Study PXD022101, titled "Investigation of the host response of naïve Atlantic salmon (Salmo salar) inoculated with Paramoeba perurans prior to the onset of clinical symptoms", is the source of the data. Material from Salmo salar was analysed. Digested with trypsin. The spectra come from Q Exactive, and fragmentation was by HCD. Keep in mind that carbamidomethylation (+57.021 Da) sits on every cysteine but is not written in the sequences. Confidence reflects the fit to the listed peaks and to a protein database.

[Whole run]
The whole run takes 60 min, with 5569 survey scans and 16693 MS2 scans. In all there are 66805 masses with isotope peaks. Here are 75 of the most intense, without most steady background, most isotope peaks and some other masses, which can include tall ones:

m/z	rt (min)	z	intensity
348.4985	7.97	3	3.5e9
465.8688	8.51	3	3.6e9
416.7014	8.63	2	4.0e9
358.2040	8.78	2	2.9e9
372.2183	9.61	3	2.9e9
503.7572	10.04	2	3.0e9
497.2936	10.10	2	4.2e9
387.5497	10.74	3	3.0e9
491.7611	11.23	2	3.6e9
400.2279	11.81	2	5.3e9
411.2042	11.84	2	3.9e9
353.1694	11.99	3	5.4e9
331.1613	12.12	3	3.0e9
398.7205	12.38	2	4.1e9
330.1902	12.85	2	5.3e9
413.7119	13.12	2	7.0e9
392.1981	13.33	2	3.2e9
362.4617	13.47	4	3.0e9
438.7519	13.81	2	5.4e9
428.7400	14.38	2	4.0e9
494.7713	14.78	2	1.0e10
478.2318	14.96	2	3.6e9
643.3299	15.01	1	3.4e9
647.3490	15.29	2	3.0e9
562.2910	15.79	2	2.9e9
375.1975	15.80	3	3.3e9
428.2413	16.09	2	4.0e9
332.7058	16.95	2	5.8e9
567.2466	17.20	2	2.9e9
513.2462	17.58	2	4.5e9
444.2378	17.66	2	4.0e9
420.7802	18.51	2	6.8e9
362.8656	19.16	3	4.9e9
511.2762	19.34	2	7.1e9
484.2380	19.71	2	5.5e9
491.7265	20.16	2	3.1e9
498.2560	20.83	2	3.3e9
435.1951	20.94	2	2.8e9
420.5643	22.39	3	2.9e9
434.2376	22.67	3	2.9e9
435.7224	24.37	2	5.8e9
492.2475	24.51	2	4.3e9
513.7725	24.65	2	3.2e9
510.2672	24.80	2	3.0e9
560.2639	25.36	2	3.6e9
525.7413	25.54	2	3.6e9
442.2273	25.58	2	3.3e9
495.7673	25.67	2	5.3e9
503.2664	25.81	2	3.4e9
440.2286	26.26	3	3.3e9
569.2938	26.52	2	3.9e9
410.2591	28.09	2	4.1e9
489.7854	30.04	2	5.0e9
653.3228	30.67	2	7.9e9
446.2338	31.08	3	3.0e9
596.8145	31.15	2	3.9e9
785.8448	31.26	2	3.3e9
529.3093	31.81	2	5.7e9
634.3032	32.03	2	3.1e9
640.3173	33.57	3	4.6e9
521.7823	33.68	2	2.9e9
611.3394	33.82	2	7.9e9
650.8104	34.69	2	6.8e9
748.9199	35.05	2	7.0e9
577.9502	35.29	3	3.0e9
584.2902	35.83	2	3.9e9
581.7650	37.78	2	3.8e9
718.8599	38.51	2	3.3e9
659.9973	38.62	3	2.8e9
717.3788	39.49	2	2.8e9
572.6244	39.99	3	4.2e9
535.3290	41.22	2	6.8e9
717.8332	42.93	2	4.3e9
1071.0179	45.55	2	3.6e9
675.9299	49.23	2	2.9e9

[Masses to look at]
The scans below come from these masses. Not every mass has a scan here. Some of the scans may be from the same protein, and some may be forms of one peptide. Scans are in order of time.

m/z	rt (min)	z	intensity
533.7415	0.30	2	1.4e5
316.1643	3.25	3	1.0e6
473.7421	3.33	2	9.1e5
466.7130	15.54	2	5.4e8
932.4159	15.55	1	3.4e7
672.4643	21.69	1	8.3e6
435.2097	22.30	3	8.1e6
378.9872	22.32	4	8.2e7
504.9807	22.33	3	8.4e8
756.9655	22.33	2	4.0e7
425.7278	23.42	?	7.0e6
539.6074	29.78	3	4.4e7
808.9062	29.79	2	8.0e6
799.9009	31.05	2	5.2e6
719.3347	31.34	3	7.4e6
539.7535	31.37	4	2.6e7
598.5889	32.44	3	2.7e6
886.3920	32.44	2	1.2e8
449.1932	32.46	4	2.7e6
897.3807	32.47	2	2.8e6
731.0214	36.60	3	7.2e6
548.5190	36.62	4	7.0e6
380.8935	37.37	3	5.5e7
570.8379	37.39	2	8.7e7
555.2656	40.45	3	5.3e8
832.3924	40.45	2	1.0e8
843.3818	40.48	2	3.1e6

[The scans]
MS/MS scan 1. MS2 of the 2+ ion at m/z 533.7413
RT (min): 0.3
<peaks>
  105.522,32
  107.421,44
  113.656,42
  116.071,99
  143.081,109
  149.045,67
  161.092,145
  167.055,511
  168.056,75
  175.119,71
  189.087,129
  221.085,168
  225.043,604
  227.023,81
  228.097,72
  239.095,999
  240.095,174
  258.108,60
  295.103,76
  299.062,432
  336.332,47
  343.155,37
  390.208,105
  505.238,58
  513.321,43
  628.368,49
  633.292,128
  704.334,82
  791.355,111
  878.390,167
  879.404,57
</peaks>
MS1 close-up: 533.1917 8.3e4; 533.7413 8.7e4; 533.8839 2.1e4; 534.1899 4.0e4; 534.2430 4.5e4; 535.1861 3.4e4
Labelled peaks: 175.12 is y(1) +R; 390.21 is y(3) +SQ; 505.24 is y(4) +D; 633.29 is y(5) +Q; 704.33 is y(6) +A; 791.36 is y(7) +S; 878.39 is y(8) +S; 189.09 is b(2) +ST; 258.11 is b(3)-H2O; 161.09 is a(2)
Proposed peptides:
* STSSAQDSQR (confidence 99%)
From: Complement factor H-like (LOC106598656, A0ABM3EHC4)

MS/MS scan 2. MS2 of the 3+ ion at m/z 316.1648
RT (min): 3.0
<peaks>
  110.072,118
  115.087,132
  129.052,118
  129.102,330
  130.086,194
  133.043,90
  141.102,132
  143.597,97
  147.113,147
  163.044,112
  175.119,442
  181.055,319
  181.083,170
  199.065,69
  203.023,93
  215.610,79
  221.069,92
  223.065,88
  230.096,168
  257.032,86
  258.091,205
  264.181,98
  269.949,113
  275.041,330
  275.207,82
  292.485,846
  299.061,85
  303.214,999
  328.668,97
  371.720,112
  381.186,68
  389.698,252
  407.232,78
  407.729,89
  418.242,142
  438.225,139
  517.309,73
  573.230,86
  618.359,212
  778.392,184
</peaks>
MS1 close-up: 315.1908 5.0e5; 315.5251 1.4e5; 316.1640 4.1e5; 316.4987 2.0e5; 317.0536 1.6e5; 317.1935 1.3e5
Labelled peaks: 175.12 is y(1) +R; 303.21 is y(2) +K; 418.24 is y(3) +D; 517.31 is y(4) +V; 618.36 is y(5) +T; 778.39 is y(6) +C; 389.70 is y(6)++; 438.23 is y(7)++ +P; 292.49 is y(7)+++; 143.60 is y(2)-NH3++; 381.19 is y(6)-NH3++; 141.10 is a(2); 573.23 is internal-PCTVD; 133.04 is immonium C(cam)
Proposed peptides:
* APCTVDKR (confidence 99%)
From: Complement factor H-like (LOC106598656, A0ABM3EHC4)

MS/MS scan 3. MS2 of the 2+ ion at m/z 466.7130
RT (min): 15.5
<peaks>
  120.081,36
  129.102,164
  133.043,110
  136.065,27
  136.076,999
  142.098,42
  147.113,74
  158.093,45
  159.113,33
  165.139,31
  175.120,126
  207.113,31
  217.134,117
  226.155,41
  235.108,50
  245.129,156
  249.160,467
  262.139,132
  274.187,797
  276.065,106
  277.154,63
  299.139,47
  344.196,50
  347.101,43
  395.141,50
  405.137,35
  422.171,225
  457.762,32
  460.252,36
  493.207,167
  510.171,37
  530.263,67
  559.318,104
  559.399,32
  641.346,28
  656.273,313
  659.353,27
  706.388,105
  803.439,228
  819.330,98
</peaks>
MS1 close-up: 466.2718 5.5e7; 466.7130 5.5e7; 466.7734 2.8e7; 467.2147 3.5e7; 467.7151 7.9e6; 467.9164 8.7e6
Labelled peaks: 147.11 is y(1) +K; 262.14 is y(2) +D; 422.17 is y(3) +C; 493.21 is y(4) +A; 656.27 is y(5) +Y; 819.33 is y(6) +Y; 277.15 is b(2) +LY; 129.10 is y(1)-H2O; 405.14 is y(3)-NH3; 249.16 is a(2); 207.11 is internal-YA-CO; 235.11 is internal-YA; 276.07 is internal-CD; 347.10 is internal-ACD; 395.14 is internal-YAC; 133.04 is immonium C(cam); 136.08 is immonium Y
Proposed peptides:
* LYYACDK (confidence 99%)
From: Complement factor H-like (LOC106598656, A0ABM3EHC4)

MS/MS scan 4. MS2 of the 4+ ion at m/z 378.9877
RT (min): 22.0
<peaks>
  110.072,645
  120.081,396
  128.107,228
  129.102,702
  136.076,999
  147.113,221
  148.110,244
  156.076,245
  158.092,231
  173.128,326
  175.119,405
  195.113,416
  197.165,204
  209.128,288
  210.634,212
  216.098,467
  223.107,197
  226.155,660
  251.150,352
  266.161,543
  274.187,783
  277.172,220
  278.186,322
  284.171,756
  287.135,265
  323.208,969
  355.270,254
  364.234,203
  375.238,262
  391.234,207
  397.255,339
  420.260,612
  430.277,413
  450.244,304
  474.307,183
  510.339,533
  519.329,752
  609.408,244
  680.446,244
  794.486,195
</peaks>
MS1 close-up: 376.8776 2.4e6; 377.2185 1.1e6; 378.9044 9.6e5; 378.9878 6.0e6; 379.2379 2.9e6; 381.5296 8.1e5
Labelled peaks: 147.11 is y(1) +K; 284.17 is y(2) +H; 397.26 is y(3) +I; 510.34 is y(4) +I; 609.41 is y(5) +V; 680.45 is y(6) +A; 794.49 is y(7) +N; 226.16 is b(2) +KP; 323.21 is b(3) +P; 420.26 is b(4) +P; 210.63 is b(4)++; 519.33 is b(5) +V; 129.10 is y(1)-H2O; 266.16 is y(2)-H2O; 209.13 is b(2)-NH3; 195.11 is internal-PP; 216.10 is internal-TN; 251.15 is internal-IH; 287.14 is internal-TNA; 364.23 is internal-IIH; 391.23 is internal-PPPV; 110.07 is immonium H
Proposed peptides:
* KPPPVVTNAVIIHK (confidence 99%)
From: Complement factor H-like (LOC106598656, A0ABM3EHC4)

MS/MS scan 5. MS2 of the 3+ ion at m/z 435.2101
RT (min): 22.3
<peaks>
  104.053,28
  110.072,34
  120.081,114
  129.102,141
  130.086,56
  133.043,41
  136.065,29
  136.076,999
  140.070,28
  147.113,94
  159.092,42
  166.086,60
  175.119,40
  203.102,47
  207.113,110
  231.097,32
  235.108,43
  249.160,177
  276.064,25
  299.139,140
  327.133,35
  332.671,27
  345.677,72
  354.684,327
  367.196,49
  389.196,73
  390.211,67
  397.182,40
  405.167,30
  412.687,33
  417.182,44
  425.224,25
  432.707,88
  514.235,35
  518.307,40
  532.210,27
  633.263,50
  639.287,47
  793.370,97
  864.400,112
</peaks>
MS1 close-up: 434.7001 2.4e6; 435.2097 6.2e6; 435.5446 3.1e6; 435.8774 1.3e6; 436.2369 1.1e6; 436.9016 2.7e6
Compared with scan 3, the neutral mass is about 371.20 Da heavier. Shared peaks include that scan's y(1). Shifted by that mass: that scan's y(3) to 793.37 (y(6) here), y(4) to 864.40 (y(7) here).
Labelled peaks: 147.11 is y(1) +K; 390.21 is y(3) +GW; 518.31 is y(4) +K; 793.37 is y(6) +CD; 397.18 is y(6)++; 864.40 is y(7) +A; 432.71 is y(7)++; 514.24 is y(8)++ +Y; 129.10 is y(1)-H2O; 130.09 is y(1)-NH3; 249.16 is a(2); 207.11 is internal-YA-CO; 235.11 is internal-YA; 276.06 is internal-CD; 299.14 is internal-YY-CO; 327.13 is internal-YY; 133.04 is immonium C(cam); 136.08 is immonium Y; 159.09 is immonium W
Proposed peptides:
* LYYACDKGWK (confidence 99%)
From: Complement factor H-like (LOC106598656, A0ABM3EHC4)

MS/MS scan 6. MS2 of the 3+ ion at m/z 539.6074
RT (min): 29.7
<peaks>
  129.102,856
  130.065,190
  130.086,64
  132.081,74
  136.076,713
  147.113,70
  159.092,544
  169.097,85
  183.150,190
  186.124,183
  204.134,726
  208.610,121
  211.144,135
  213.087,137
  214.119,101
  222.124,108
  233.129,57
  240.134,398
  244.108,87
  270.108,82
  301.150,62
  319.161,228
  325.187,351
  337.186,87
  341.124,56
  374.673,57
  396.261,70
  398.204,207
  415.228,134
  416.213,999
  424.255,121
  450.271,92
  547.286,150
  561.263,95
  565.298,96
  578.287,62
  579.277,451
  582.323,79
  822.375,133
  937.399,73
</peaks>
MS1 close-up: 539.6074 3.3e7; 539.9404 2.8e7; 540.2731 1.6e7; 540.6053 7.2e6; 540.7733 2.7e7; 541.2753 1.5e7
Labelled peaks: 147.11 is y(1) +K; 204.13 is y(2) +G; 319.16 is y(3) +N(deam); 416.21 is y(4) +P; 208.61 is y(4)++; 579.28 is y(5) +Y; 822.38 is y(7) +GW; 582.32 is b(5); 129.10 is y(1)-H2O; 130.09 is y(1)-NH3; 186.12 is y(2)-H2O; 301.15 is y(3)-H2O; 398.20 is y(4)-H2O; 374.67 is y(6)-NH3++; 240.13 is b(2)-H2O; 337.19 is b(3)-H2O; 169.10 is b(3)-H2O++; 450.27 is b(4)-H2O; 565.30 is b(5)-NH3; 183.15 is internal-PL-CO; 211.14 is internal-PL; 213.09 is internal-PN(deam); 214.12 is internal-NV; 244.11 is internal-GW; 270.11 is internal-PN(deam)G; 325.19 is internal-PLN; 424.26 is internal-PLNV; 136.08 is immonium Y; 159.09 is immonium W
Proposed peptides:
* EKPLNVNGWYPN(deam)GK (confidence 99%)
From: Complement factor H-like (LOC106598656, A0ABM3EHC4)

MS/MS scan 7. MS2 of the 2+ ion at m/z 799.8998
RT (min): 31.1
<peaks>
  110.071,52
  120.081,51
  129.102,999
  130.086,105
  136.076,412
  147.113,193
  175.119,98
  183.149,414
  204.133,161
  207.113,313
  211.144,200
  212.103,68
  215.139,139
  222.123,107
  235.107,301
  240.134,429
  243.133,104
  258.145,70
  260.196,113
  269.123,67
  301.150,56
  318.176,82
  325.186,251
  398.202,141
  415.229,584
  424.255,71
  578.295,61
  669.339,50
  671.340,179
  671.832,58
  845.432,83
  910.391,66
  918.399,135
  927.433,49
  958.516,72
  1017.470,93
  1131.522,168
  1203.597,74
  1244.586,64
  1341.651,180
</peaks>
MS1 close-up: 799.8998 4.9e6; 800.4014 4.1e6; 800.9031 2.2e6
Labelled peaks: 147.11 is y(1) +K; 204.13 is y(2) +G; 318.18 is y(3) +N; 415.23 is y(4) +P; 578.30 is y(5) +Y; 918.40 is y(8) +N(-nh3)GW; 1017.47 is y(9) +V; 1131.52 is y(10) +N; 1244.59 is y(11) +L; 1341.65 is y(12) +P; 671.34 is y(12)++; 258.15 is b(2) +EK; 129.10 is y(1)-H2O; 130.09 is y(1)-NH3; 301.15 is y(3)-NH3; 398.20 is y(4)-NH3; 240.13 is b(2)-H2O; 183.15 is internal-PL-CO; 211.14 is internal-PL; 212.10 is internal-PN; 269.12 is internal-PNG; 325.19 is internal-PLN; 424.26 is internal-PLNV; 136.08 is immonium Y
Proposed peptides:
* EKPLNVN(-nh3)GWYPNGK (confidence 70%)
From: Complement factor H-like (LOC106598656, A0ABM3EHC4), if the peptide is right

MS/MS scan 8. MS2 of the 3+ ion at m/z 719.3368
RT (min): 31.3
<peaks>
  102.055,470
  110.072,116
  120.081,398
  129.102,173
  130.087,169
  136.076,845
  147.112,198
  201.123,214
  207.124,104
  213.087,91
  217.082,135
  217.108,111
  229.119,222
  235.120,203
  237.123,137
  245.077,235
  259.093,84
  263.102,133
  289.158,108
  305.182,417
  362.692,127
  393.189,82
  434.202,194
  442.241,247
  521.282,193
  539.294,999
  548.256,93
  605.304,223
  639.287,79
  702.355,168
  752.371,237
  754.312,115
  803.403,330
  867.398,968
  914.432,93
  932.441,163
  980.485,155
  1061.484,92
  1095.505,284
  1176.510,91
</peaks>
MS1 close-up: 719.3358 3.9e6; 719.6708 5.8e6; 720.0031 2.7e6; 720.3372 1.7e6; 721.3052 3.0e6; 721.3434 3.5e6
Labelled peaks: 147.11 is y(1) +K; 305.18 is y(3) +GT; 539.29 is y(5) +PH; 702.36 is y(6) +Y; 803.40 is y(7) +T; 932.44 is y(8) +E; 1061.48 is y(9) +E; 1176.51 is y(10) +D; 229.12 is b(2) +LD; 442.24 is b(4) +RG; 605.30 is b(5) +Y; 752.37 is b(6) +F; 867.40 is b(7) +D; 434.20 is b(7)++; 980.49 is b(8) +L; 1095.51 is b(9) +D; 548.26 is b(9)++; 129.10 is y(1)-H2O; 130.09 is y(1)-NH3; 521.28 is y(5)-H2O; 914.43 is y(8)-H2O; 201.12 is a(2); 207.12 is internal-PH-CO; 217.08 is internal-DE-CO; 235.12 is internal-PH; 245.08 is internal-DE; 259.09 is internal-EE; 263.10 is internal-FD; 393.19 is internal-PHGT; 102.06 is immonium E; 110.07 is immonium H; 120.08 is immonium F; 136.08 is immonium Y
Proposed peptides:
* LDRGYFDLDEETYPHGTK (confidence 99%)
From: Complement factor H-like (LOC106598656, A0ABM3EHC4)

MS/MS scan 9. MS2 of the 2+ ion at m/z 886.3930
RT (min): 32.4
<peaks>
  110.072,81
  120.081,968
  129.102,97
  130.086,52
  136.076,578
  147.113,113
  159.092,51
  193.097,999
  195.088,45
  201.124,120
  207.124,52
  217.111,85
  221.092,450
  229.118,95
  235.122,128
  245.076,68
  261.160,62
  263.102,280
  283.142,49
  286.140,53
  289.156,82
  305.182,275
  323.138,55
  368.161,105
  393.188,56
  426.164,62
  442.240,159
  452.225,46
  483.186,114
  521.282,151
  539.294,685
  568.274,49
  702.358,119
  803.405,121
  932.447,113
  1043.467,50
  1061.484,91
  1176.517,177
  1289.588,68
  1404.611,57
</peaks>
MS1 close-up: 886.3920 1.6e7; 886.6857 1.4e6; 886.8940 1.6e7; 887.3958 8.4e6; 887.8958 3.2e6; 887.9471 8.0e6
Against scan 8, the neutral mass is about 384.22 Da lighter. Shared peaks include scan 8's y(1), y(3), y(5), y(6), y(7), y(8), y(9) and y(10). Moved by the same mass: that scan's b(5) to 221.09 (b(2) here), b(6) to 368.16 (b(3) here), b(7) to 483.19 (b(4) here).
Labelled peaks: 147.11 is y(1) +K; 305.18 is y(3) +GT; 442.24 is y(4) +H; 539.29 is y(5) +P; 702.36 is y(6) +Y; 803.41 is y(7) +T; 932.45 is y(8) +E; 1061.48 is y(9) +E; 1176.52 is y(10) +D; 221.09 is b(2) +GY; 368.16 is b(3) +F; 483.19 is b(4) +D; 129.10 is y(1)-H2O; 130.09 is y(1)-NH3; 521.28 is y(5)-H2O; 193.10 is a(2); 195.09 is internal-HG; 201.12 is internal-DL-CO; 229.12 is internal-DL; 245.08 is internal-DE; 263.10 is internal-FD; 393.19 is internal-PHGT; 426.16 is internal-YFD; 110.07 is immonium H; 120.08 is immonium F; 136.08 is immonium Y
Proposed peptides:
* GYFDLDEETYPHGTK (confidence 99%)
From: Complement factor H-like (LOC106598656, A0ABM3EHC4)

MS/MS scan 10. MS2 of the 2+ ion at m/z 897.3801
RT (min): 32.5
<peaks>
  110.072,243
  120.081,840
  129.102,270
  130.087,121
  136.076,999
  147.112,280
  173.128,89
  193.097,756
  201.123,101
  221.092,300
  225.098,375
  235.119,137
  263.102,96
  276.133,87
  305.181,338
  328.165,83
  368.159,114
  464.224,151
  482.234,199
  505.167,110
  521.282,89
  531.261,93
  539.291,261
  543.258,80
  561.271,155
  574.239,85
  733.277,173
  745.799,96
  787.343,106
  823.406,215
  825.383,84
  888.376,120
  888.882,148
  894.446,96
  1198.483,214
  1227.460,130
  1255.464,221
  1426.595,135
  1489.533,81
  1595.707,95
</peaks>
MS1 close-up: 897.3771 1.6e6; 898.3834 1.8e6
Relative to scan 9, the neutral mass is about 21.97 Da heavier. The peaks in common include that scan's b(2), b(3), y(1), y(3) and y(5). Shifted by that mass: that scan's y(10) to 1198.48.
Labelled peaks: 147.11 is y(1) +K; 305.18 is y(3) +GT; 539.29 is y(5) +PH; 1198.48 is y(10); 1426.60 is y(12) +DL; 787.34 is y(13)++ +F; 221.09 is b(2) +GY; 368.16 is b(3) +F; 733.28 is b(6) +DLD(na); 1255.46 is b(10); 129.10 is y(1)-H2O; 130.09 is y(1)-NH3; 521.28 is y(5)-H2O; 193.10 is a(2); 888.38 is prec-H2O++; 888.88 is prec-NH3++; 235.12 is internal-PH; 263.10 is internal-FD; 110.07 is immonium H; 120.08 is immonium F; 136.08 is immonium Y
Proposed peptides:
* GYFDLDEETYPHGTK with a sodium ion in place of a proton (+21.982 Da); the site is not settled (confidence 90%)
From: Complement factor H-like (LOC106598656, A0ABM3EHC4)

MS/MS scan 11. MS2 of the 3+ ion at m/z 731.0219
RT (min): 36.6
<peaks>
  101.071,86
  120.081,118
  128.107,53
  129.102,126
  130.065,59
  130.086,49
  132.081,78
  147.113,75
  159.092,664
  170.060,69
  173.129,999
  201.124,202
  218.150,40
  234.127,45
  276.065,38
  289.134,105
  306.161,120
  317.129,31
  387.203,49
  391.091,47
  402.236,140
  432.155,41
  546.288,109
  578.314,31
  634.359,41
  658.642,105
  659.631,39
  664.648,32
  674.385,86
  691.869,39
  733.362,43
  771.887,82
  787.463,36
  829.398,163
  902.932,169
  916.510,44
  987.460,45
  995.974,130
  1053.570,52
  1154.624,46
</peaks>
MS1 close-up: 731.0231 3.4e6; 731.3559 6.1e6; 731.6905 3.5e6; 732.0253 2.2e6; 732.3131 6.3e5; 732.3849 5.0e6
Labelled peaks: 147.11 is y(1) +K; 218.15 is y(2) +A; 402.24 is y(4) +PS; 546.29 is y(6) +GS; 674.39 is y(7) +K; 787.46 is y(8) +I; 916.51 is y(9) +E; 1053.57 is y(10) +H; 1154.62 is y(11) +T; 634.36 is y(12)++ +L; 691.87 is y(13)++ +D; 771.89 is y(14)++ +C; 829.40 is y(15)++ +D; 902.93 is y(16)++ +F; 995.97 is y(17)++ +W; 201.12 is b(2) +TV; 387.20 is b(3) +W; 987.46 is b(17)++; 129.10 is y(1)-H2O; 130.09 is y(1)-NH3; 173.13 is a(2); 276.07 is internal-DC; 391.09 is internal-DCD; 120.08 is immonium F; 159.09 is immonium W
Proposed peptides:
* TVWFDCDLTHEIKGSPSAK (confidence 99%)
From: Complement factor H-like (LOC106598656, A0ABM3EHC4)

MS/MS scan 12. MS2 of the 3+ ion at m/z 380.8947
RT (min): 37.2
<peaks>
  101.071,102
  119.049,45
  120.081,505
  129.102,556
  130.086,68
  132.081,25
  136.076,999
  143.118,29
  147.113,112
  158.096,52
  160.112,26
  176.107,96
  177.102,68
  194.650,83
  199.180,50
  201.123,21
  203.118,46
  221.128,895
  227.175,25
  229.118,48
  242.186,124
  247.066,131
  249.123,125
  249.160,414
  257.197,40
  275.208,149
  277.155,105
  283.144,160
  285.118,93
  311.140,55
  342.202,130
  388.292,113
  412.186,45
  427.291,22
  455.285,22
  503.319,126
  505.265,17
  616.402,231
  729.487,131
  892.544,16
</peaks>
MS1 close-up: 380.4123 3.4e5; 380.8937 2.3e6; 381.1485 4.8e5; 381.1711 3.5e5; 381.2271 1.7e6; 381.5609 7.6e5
Labelled peaks: 147.11 is y(1) +K; 275.21 is y(2) +K; 388.29 is y(3) +L; 194.65 is y(3)++; 503.32 is y(4) +D; 616.40 is y(5) +L; 729.49 is y(6) +L; 892.54 is y(7) +Y; 249.12 is b(2) +TF; 412.19 is b(3) +Y; 129.10 is y(1)-H2O; 130.09 is y(1)-NH3; 257.20 is y(2)-H2O; 221.13 is a(2); 199.18 is internal-LL-CO; 201.12 is internal-LD-CO; 227.18 is internal-LL; 229.12 is internal-LD; 242.19 is internal-LK; 249.16 is internal-YL-CO; 277.16 is internal-YL; 283.14 is internal-FY-CO; 311.14 is internal-FY; 342.20 is internal-LLD; 455.29 is internal-LLDL; 505.27 is internal-YLLD; 120.08 is immonium F; 136.08 is immonium Y
Proposed peptides:
* TFYLLDLKK (confidence 99%)
From: Complement factor H-like (LOC106598656, A0ABM3EHC4)

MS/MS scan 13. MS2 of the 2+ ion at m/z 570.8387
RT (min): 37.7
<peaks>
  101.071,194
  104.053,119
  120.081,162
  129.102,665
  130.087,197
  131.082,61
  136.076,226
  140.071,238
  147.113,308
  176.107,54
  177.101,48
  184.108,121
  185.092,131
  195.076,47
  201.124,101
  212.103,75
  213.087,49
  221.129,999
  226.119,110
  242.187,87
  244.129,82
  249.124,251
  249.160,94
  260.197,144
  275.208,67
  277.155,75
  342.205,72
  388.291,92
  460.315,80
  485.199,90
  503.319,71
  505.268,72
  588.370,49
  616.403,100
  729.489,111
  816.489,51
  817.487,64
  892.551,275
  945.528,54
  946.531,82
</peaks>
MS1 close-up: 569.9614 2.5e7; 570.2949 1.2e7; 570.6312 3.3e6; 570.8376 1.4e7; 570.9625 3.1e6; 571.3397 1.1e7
The same neutral mass as scan 12, at another charge. Recurring here: that scan's b(2), y(1), y(2), y(3), y(4), y(5), y(6) and y(7).
Labelled peaks: 147.11 is y(1) +K; 275.21 is y(2) +K; 388.29 is y(3) +L; 503.32 is y(4) +D; 616.40 is y(5) +L; 729.49 is y(6) +L; 892.55 is y(7) +Y; 249.12 is b(2) +TF; 129.10 is y(1)-H2O; 130.09 is y(1)-NH3; 221.13 is a(2); 242.19 is internal-LK; 249.16 is internal-YL-CO; 277.16 is internal-YL; 342.21 is internal-LLD; 505.27 is internal-YLLD; 120.08 is immonium F; 136.08 is immonium Y
Proposed peptides:
* TFYLLDLKK (confidence 99%)
From: Complement factor H-like (LOC106598656, A0ABM3EHC4)

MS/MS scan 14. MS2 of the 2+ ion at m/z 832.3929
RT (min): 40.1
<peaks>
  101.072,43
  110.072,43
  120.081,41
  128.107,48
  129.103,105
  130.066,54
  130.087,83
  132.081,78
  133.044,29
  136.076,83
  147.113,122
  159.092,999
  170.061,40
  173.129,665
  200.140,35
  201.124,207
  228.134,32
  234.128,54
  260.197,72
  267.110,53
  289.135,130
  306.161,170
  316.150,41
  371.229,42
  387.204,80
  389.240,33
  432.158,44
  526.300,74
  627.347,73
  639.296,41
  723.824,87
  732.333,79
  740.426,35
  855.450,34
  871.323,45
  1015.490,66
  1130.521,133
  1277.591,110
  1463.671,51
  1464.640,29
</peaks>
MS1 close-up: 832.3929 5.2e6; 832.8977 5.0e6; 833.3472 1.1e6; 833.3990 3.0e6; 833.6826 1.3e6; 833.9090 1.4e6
Relative to scan 11, this peptide measures about 527.27 Da lighter. Recurring here: scan 11's b(2), b(3) and y(1). Shifted by that mass, divided by the ion's charge: that scan's y(8) to 260.20 (y(2) here), y(9) to 389.24 (y(3) here), y(10) to 526.30 (y(4) here), y(11) to 627.35 (y(5) here), y(16)++ to 639.30 (y(10)++ here).
Labelled peaks: 147.11 is y(1) +K; 260.20 is y(2) +I; 389.24 is y(3) +E; 526.30 is y(4) +H; 627.35 is y(5) +T; 740.43 is y(6) +L; 1015.49 is y(8) +CD; 1130.52 is y(9) +D; 1277.59 is y(10) +F; 639.30 is y(10)++; 1463.67 is y(11) +W; 732.33 is y(11)++; 201.12 is b(2) +TV; 387.20 is b(3) +W; 129.10 is y(1)-H2O; 130.09 is y(1)-NH3; 371.23 is y(3)-H2O; 723.82 is y(11)-NH3++; 173.13 is a(2); 267.11 is internal-HE; 110.07 is immonium H; 120.08 is immonium F; 133.04 is immonium C(cam); 159.09 is immonium W
Proposed peptides:
* TVWFDCDLTHEIK (confidence 99%)
From: Complement factor H-like (LOC106598656, A0ABM3EHC4)

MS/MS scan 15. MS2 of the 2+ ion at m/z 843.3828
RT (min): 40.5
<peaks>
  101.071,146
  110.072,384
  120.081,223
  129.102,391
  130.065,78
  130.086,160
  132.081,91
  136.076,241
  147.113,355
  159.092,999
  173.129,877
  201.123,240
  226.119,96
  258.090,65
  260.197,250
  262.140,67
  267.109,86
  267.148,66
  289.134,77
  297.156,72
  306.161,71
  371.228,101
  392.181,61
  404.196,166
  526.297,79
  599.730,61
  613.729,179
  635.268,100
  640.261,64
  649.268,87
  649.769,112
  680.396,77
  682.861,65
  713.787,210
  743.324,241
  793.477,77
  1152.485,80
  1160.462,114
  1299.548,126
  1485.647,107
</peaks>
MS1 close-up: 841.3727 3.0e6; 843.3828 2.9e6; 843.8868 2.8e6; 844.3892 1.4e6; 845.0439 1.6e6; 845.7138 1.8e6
Against scan 14, this peptide measures about 21.98 Da heavier. The peaks in common include scan 14's b(2), y(1), y(2) and y(4). Shifted by that mass, divided by the ion's charge: scan 14's y(9) to 1152.49, y(10) to 1299.55, y(11) to 1485.65, y(11)++ to 743.32.
Labelled peaks: 147.11 is y(1) +K; 260.20 is y(2) +I; 526.30 is y(4) +HE; 1152.49 is y(9); 1299.55 is y(10) +F; 1485.65 is y(11) +W; 743.32 is y(11)++; 201.12 is b(2) +TV; 1160.46 is b(9); 649.27 is b(10)++ +H; 713.79 is b(11)++ +E; 129.10 is y(1)-H2O; 130.09 is y(1)-NH3; 371.23 is y(3)-H2O; 640.26 is b(10)-H2O++; 173.13 is a(2); 267.11 is internal-HE; 110.07 is immonium H; 120.08 is immonium F; 159.09 is immonium W; 649.77 is b(10)++ isotope
Proposed peptides:
* TVWFDCDLTHEIK + a sodium ion in place of a proton (+21.982 Da) (site open) (confidence 90%)
From: Complement factor H-like (LOC106598656, A0ABM3EHC4)

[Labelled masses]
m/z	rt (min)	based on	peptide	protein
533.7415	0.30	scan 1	STSSAQDSQR	Complement factor H-like (A0ABM3EHC4)
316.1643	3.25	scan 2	APCTVDKR	Complement factor H-like (A0ABM3EHC4)
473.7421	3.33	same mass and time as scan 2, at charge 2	APCTVDKR	Complement factor H-like (A0ABM3EHC4)
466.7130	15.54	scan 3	LYYACDK	Complement factor H-like (A0ABM3EHC4)
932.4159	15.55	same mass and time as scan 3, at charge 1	LYYACDK	Complement factor H-like (A0ABM3EHC4)
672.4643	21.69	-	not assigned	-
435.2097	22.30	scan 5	LYYACDKGWK	Complement factor H-like (A0ABM3EHC4)
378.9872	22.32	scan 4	KPPPVVTNAVIIHK	Complement factor H-like (A0ABM3EHC4)
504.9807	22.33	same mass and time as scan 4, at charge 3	KPPPVVTNAVIIHK	Complement factor H-like (A0ABM3EHC4)
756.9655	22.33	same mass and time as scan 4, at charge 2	KPPPVVTNAVIIHK	Complement factor H-like (A0ABM3EHC4)
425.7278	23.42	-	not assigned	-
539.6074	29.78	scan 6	EKPLNVNGWYPN(deam)GK	Complement factor H-like (A0ABM3EHC4)
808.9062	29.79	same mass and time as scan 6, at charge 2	EKPLNVNGWYPN(deam)GK	Complement factor H-like (A0ABM3EHC4)
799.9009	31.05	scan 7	EKPLNVN(-nh3)GWYPNGK (uncertain)	Complement factor H-like (A0ABM3EHC4), if the peptide is right
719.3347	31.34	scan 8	LDRGYFDLDEETYPHGTK	Complement factor H-like (A0ABM3EHC4)
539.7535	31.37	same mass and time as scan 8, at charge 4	LDRGYFDLDEETYPHGTK	Complement factor H-like (A0ABM3EHC4)
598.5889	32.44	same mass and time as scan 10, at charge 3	GYFDLDEETYPHGTK plus a sodium ion in place of a proton (+21.982 Da), site not determined	Complement factor H-like (A0ABM3EHC4)
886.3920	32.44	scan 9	GYFDLDEETYPHGTK	Complement factor H-like (A0ABM3EHC4)
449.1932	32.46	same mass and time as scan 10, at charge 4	GYFDLDEETYPHGTK plus a sodium ion in place of a proton (+21.982 Da), site not determined	Complement factor H-like (A0ABM3EHC4)
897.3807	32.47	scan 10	GYFDLDEETYPHGTK, carrying a sodium ion in place of a proton (+21.982 Da) at an undetermined site	Complement factor H-like (A0ABM3EHC4)
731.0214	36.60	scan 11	TVWFDCDLTHEIKGSPSAK	Complement factor H-like (A0ABM3EHC4)
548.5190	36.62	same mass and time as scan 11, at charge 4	TVWFDCDLTHEIKGSPSAK	Complement factor H-like (A0ABM3EHC4)
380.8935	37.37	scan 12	TFYLLDLKK	Complement factor H-like (A0ABM3EHC4)
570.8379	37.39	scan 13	TFYLLDLKK	Complement factor H-like (A0ABM3EHC4)
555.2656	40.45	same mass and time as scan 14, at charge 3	TVWFDCDLTHEIK	Complement factor H-like (A0ABM3EHC4)
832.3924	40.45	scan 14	TVWFDCDLTHEIK	Complement factor H-like (A0ABM3EHC4)
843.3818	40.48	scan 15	TVWFDCDLTHEIK, carrying a sodium ion in place of a proton (+21.982 Da) at an undetermined site	Complement factor H-like (A0ABM3EHC4)

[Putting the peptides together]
- Scans 1, 2, 3, 4, 5, 6, 8, 9, 10, 11, 12, 13, 14 and 15: 11 peptides of Complement factor H-like (LOC106598656, A0ABM3EHC4). These scans cover residues 41-68, 107-139, 160-173, 272-281 and 1280-1296 of its 1299 residues. Scan 7 may belong here too.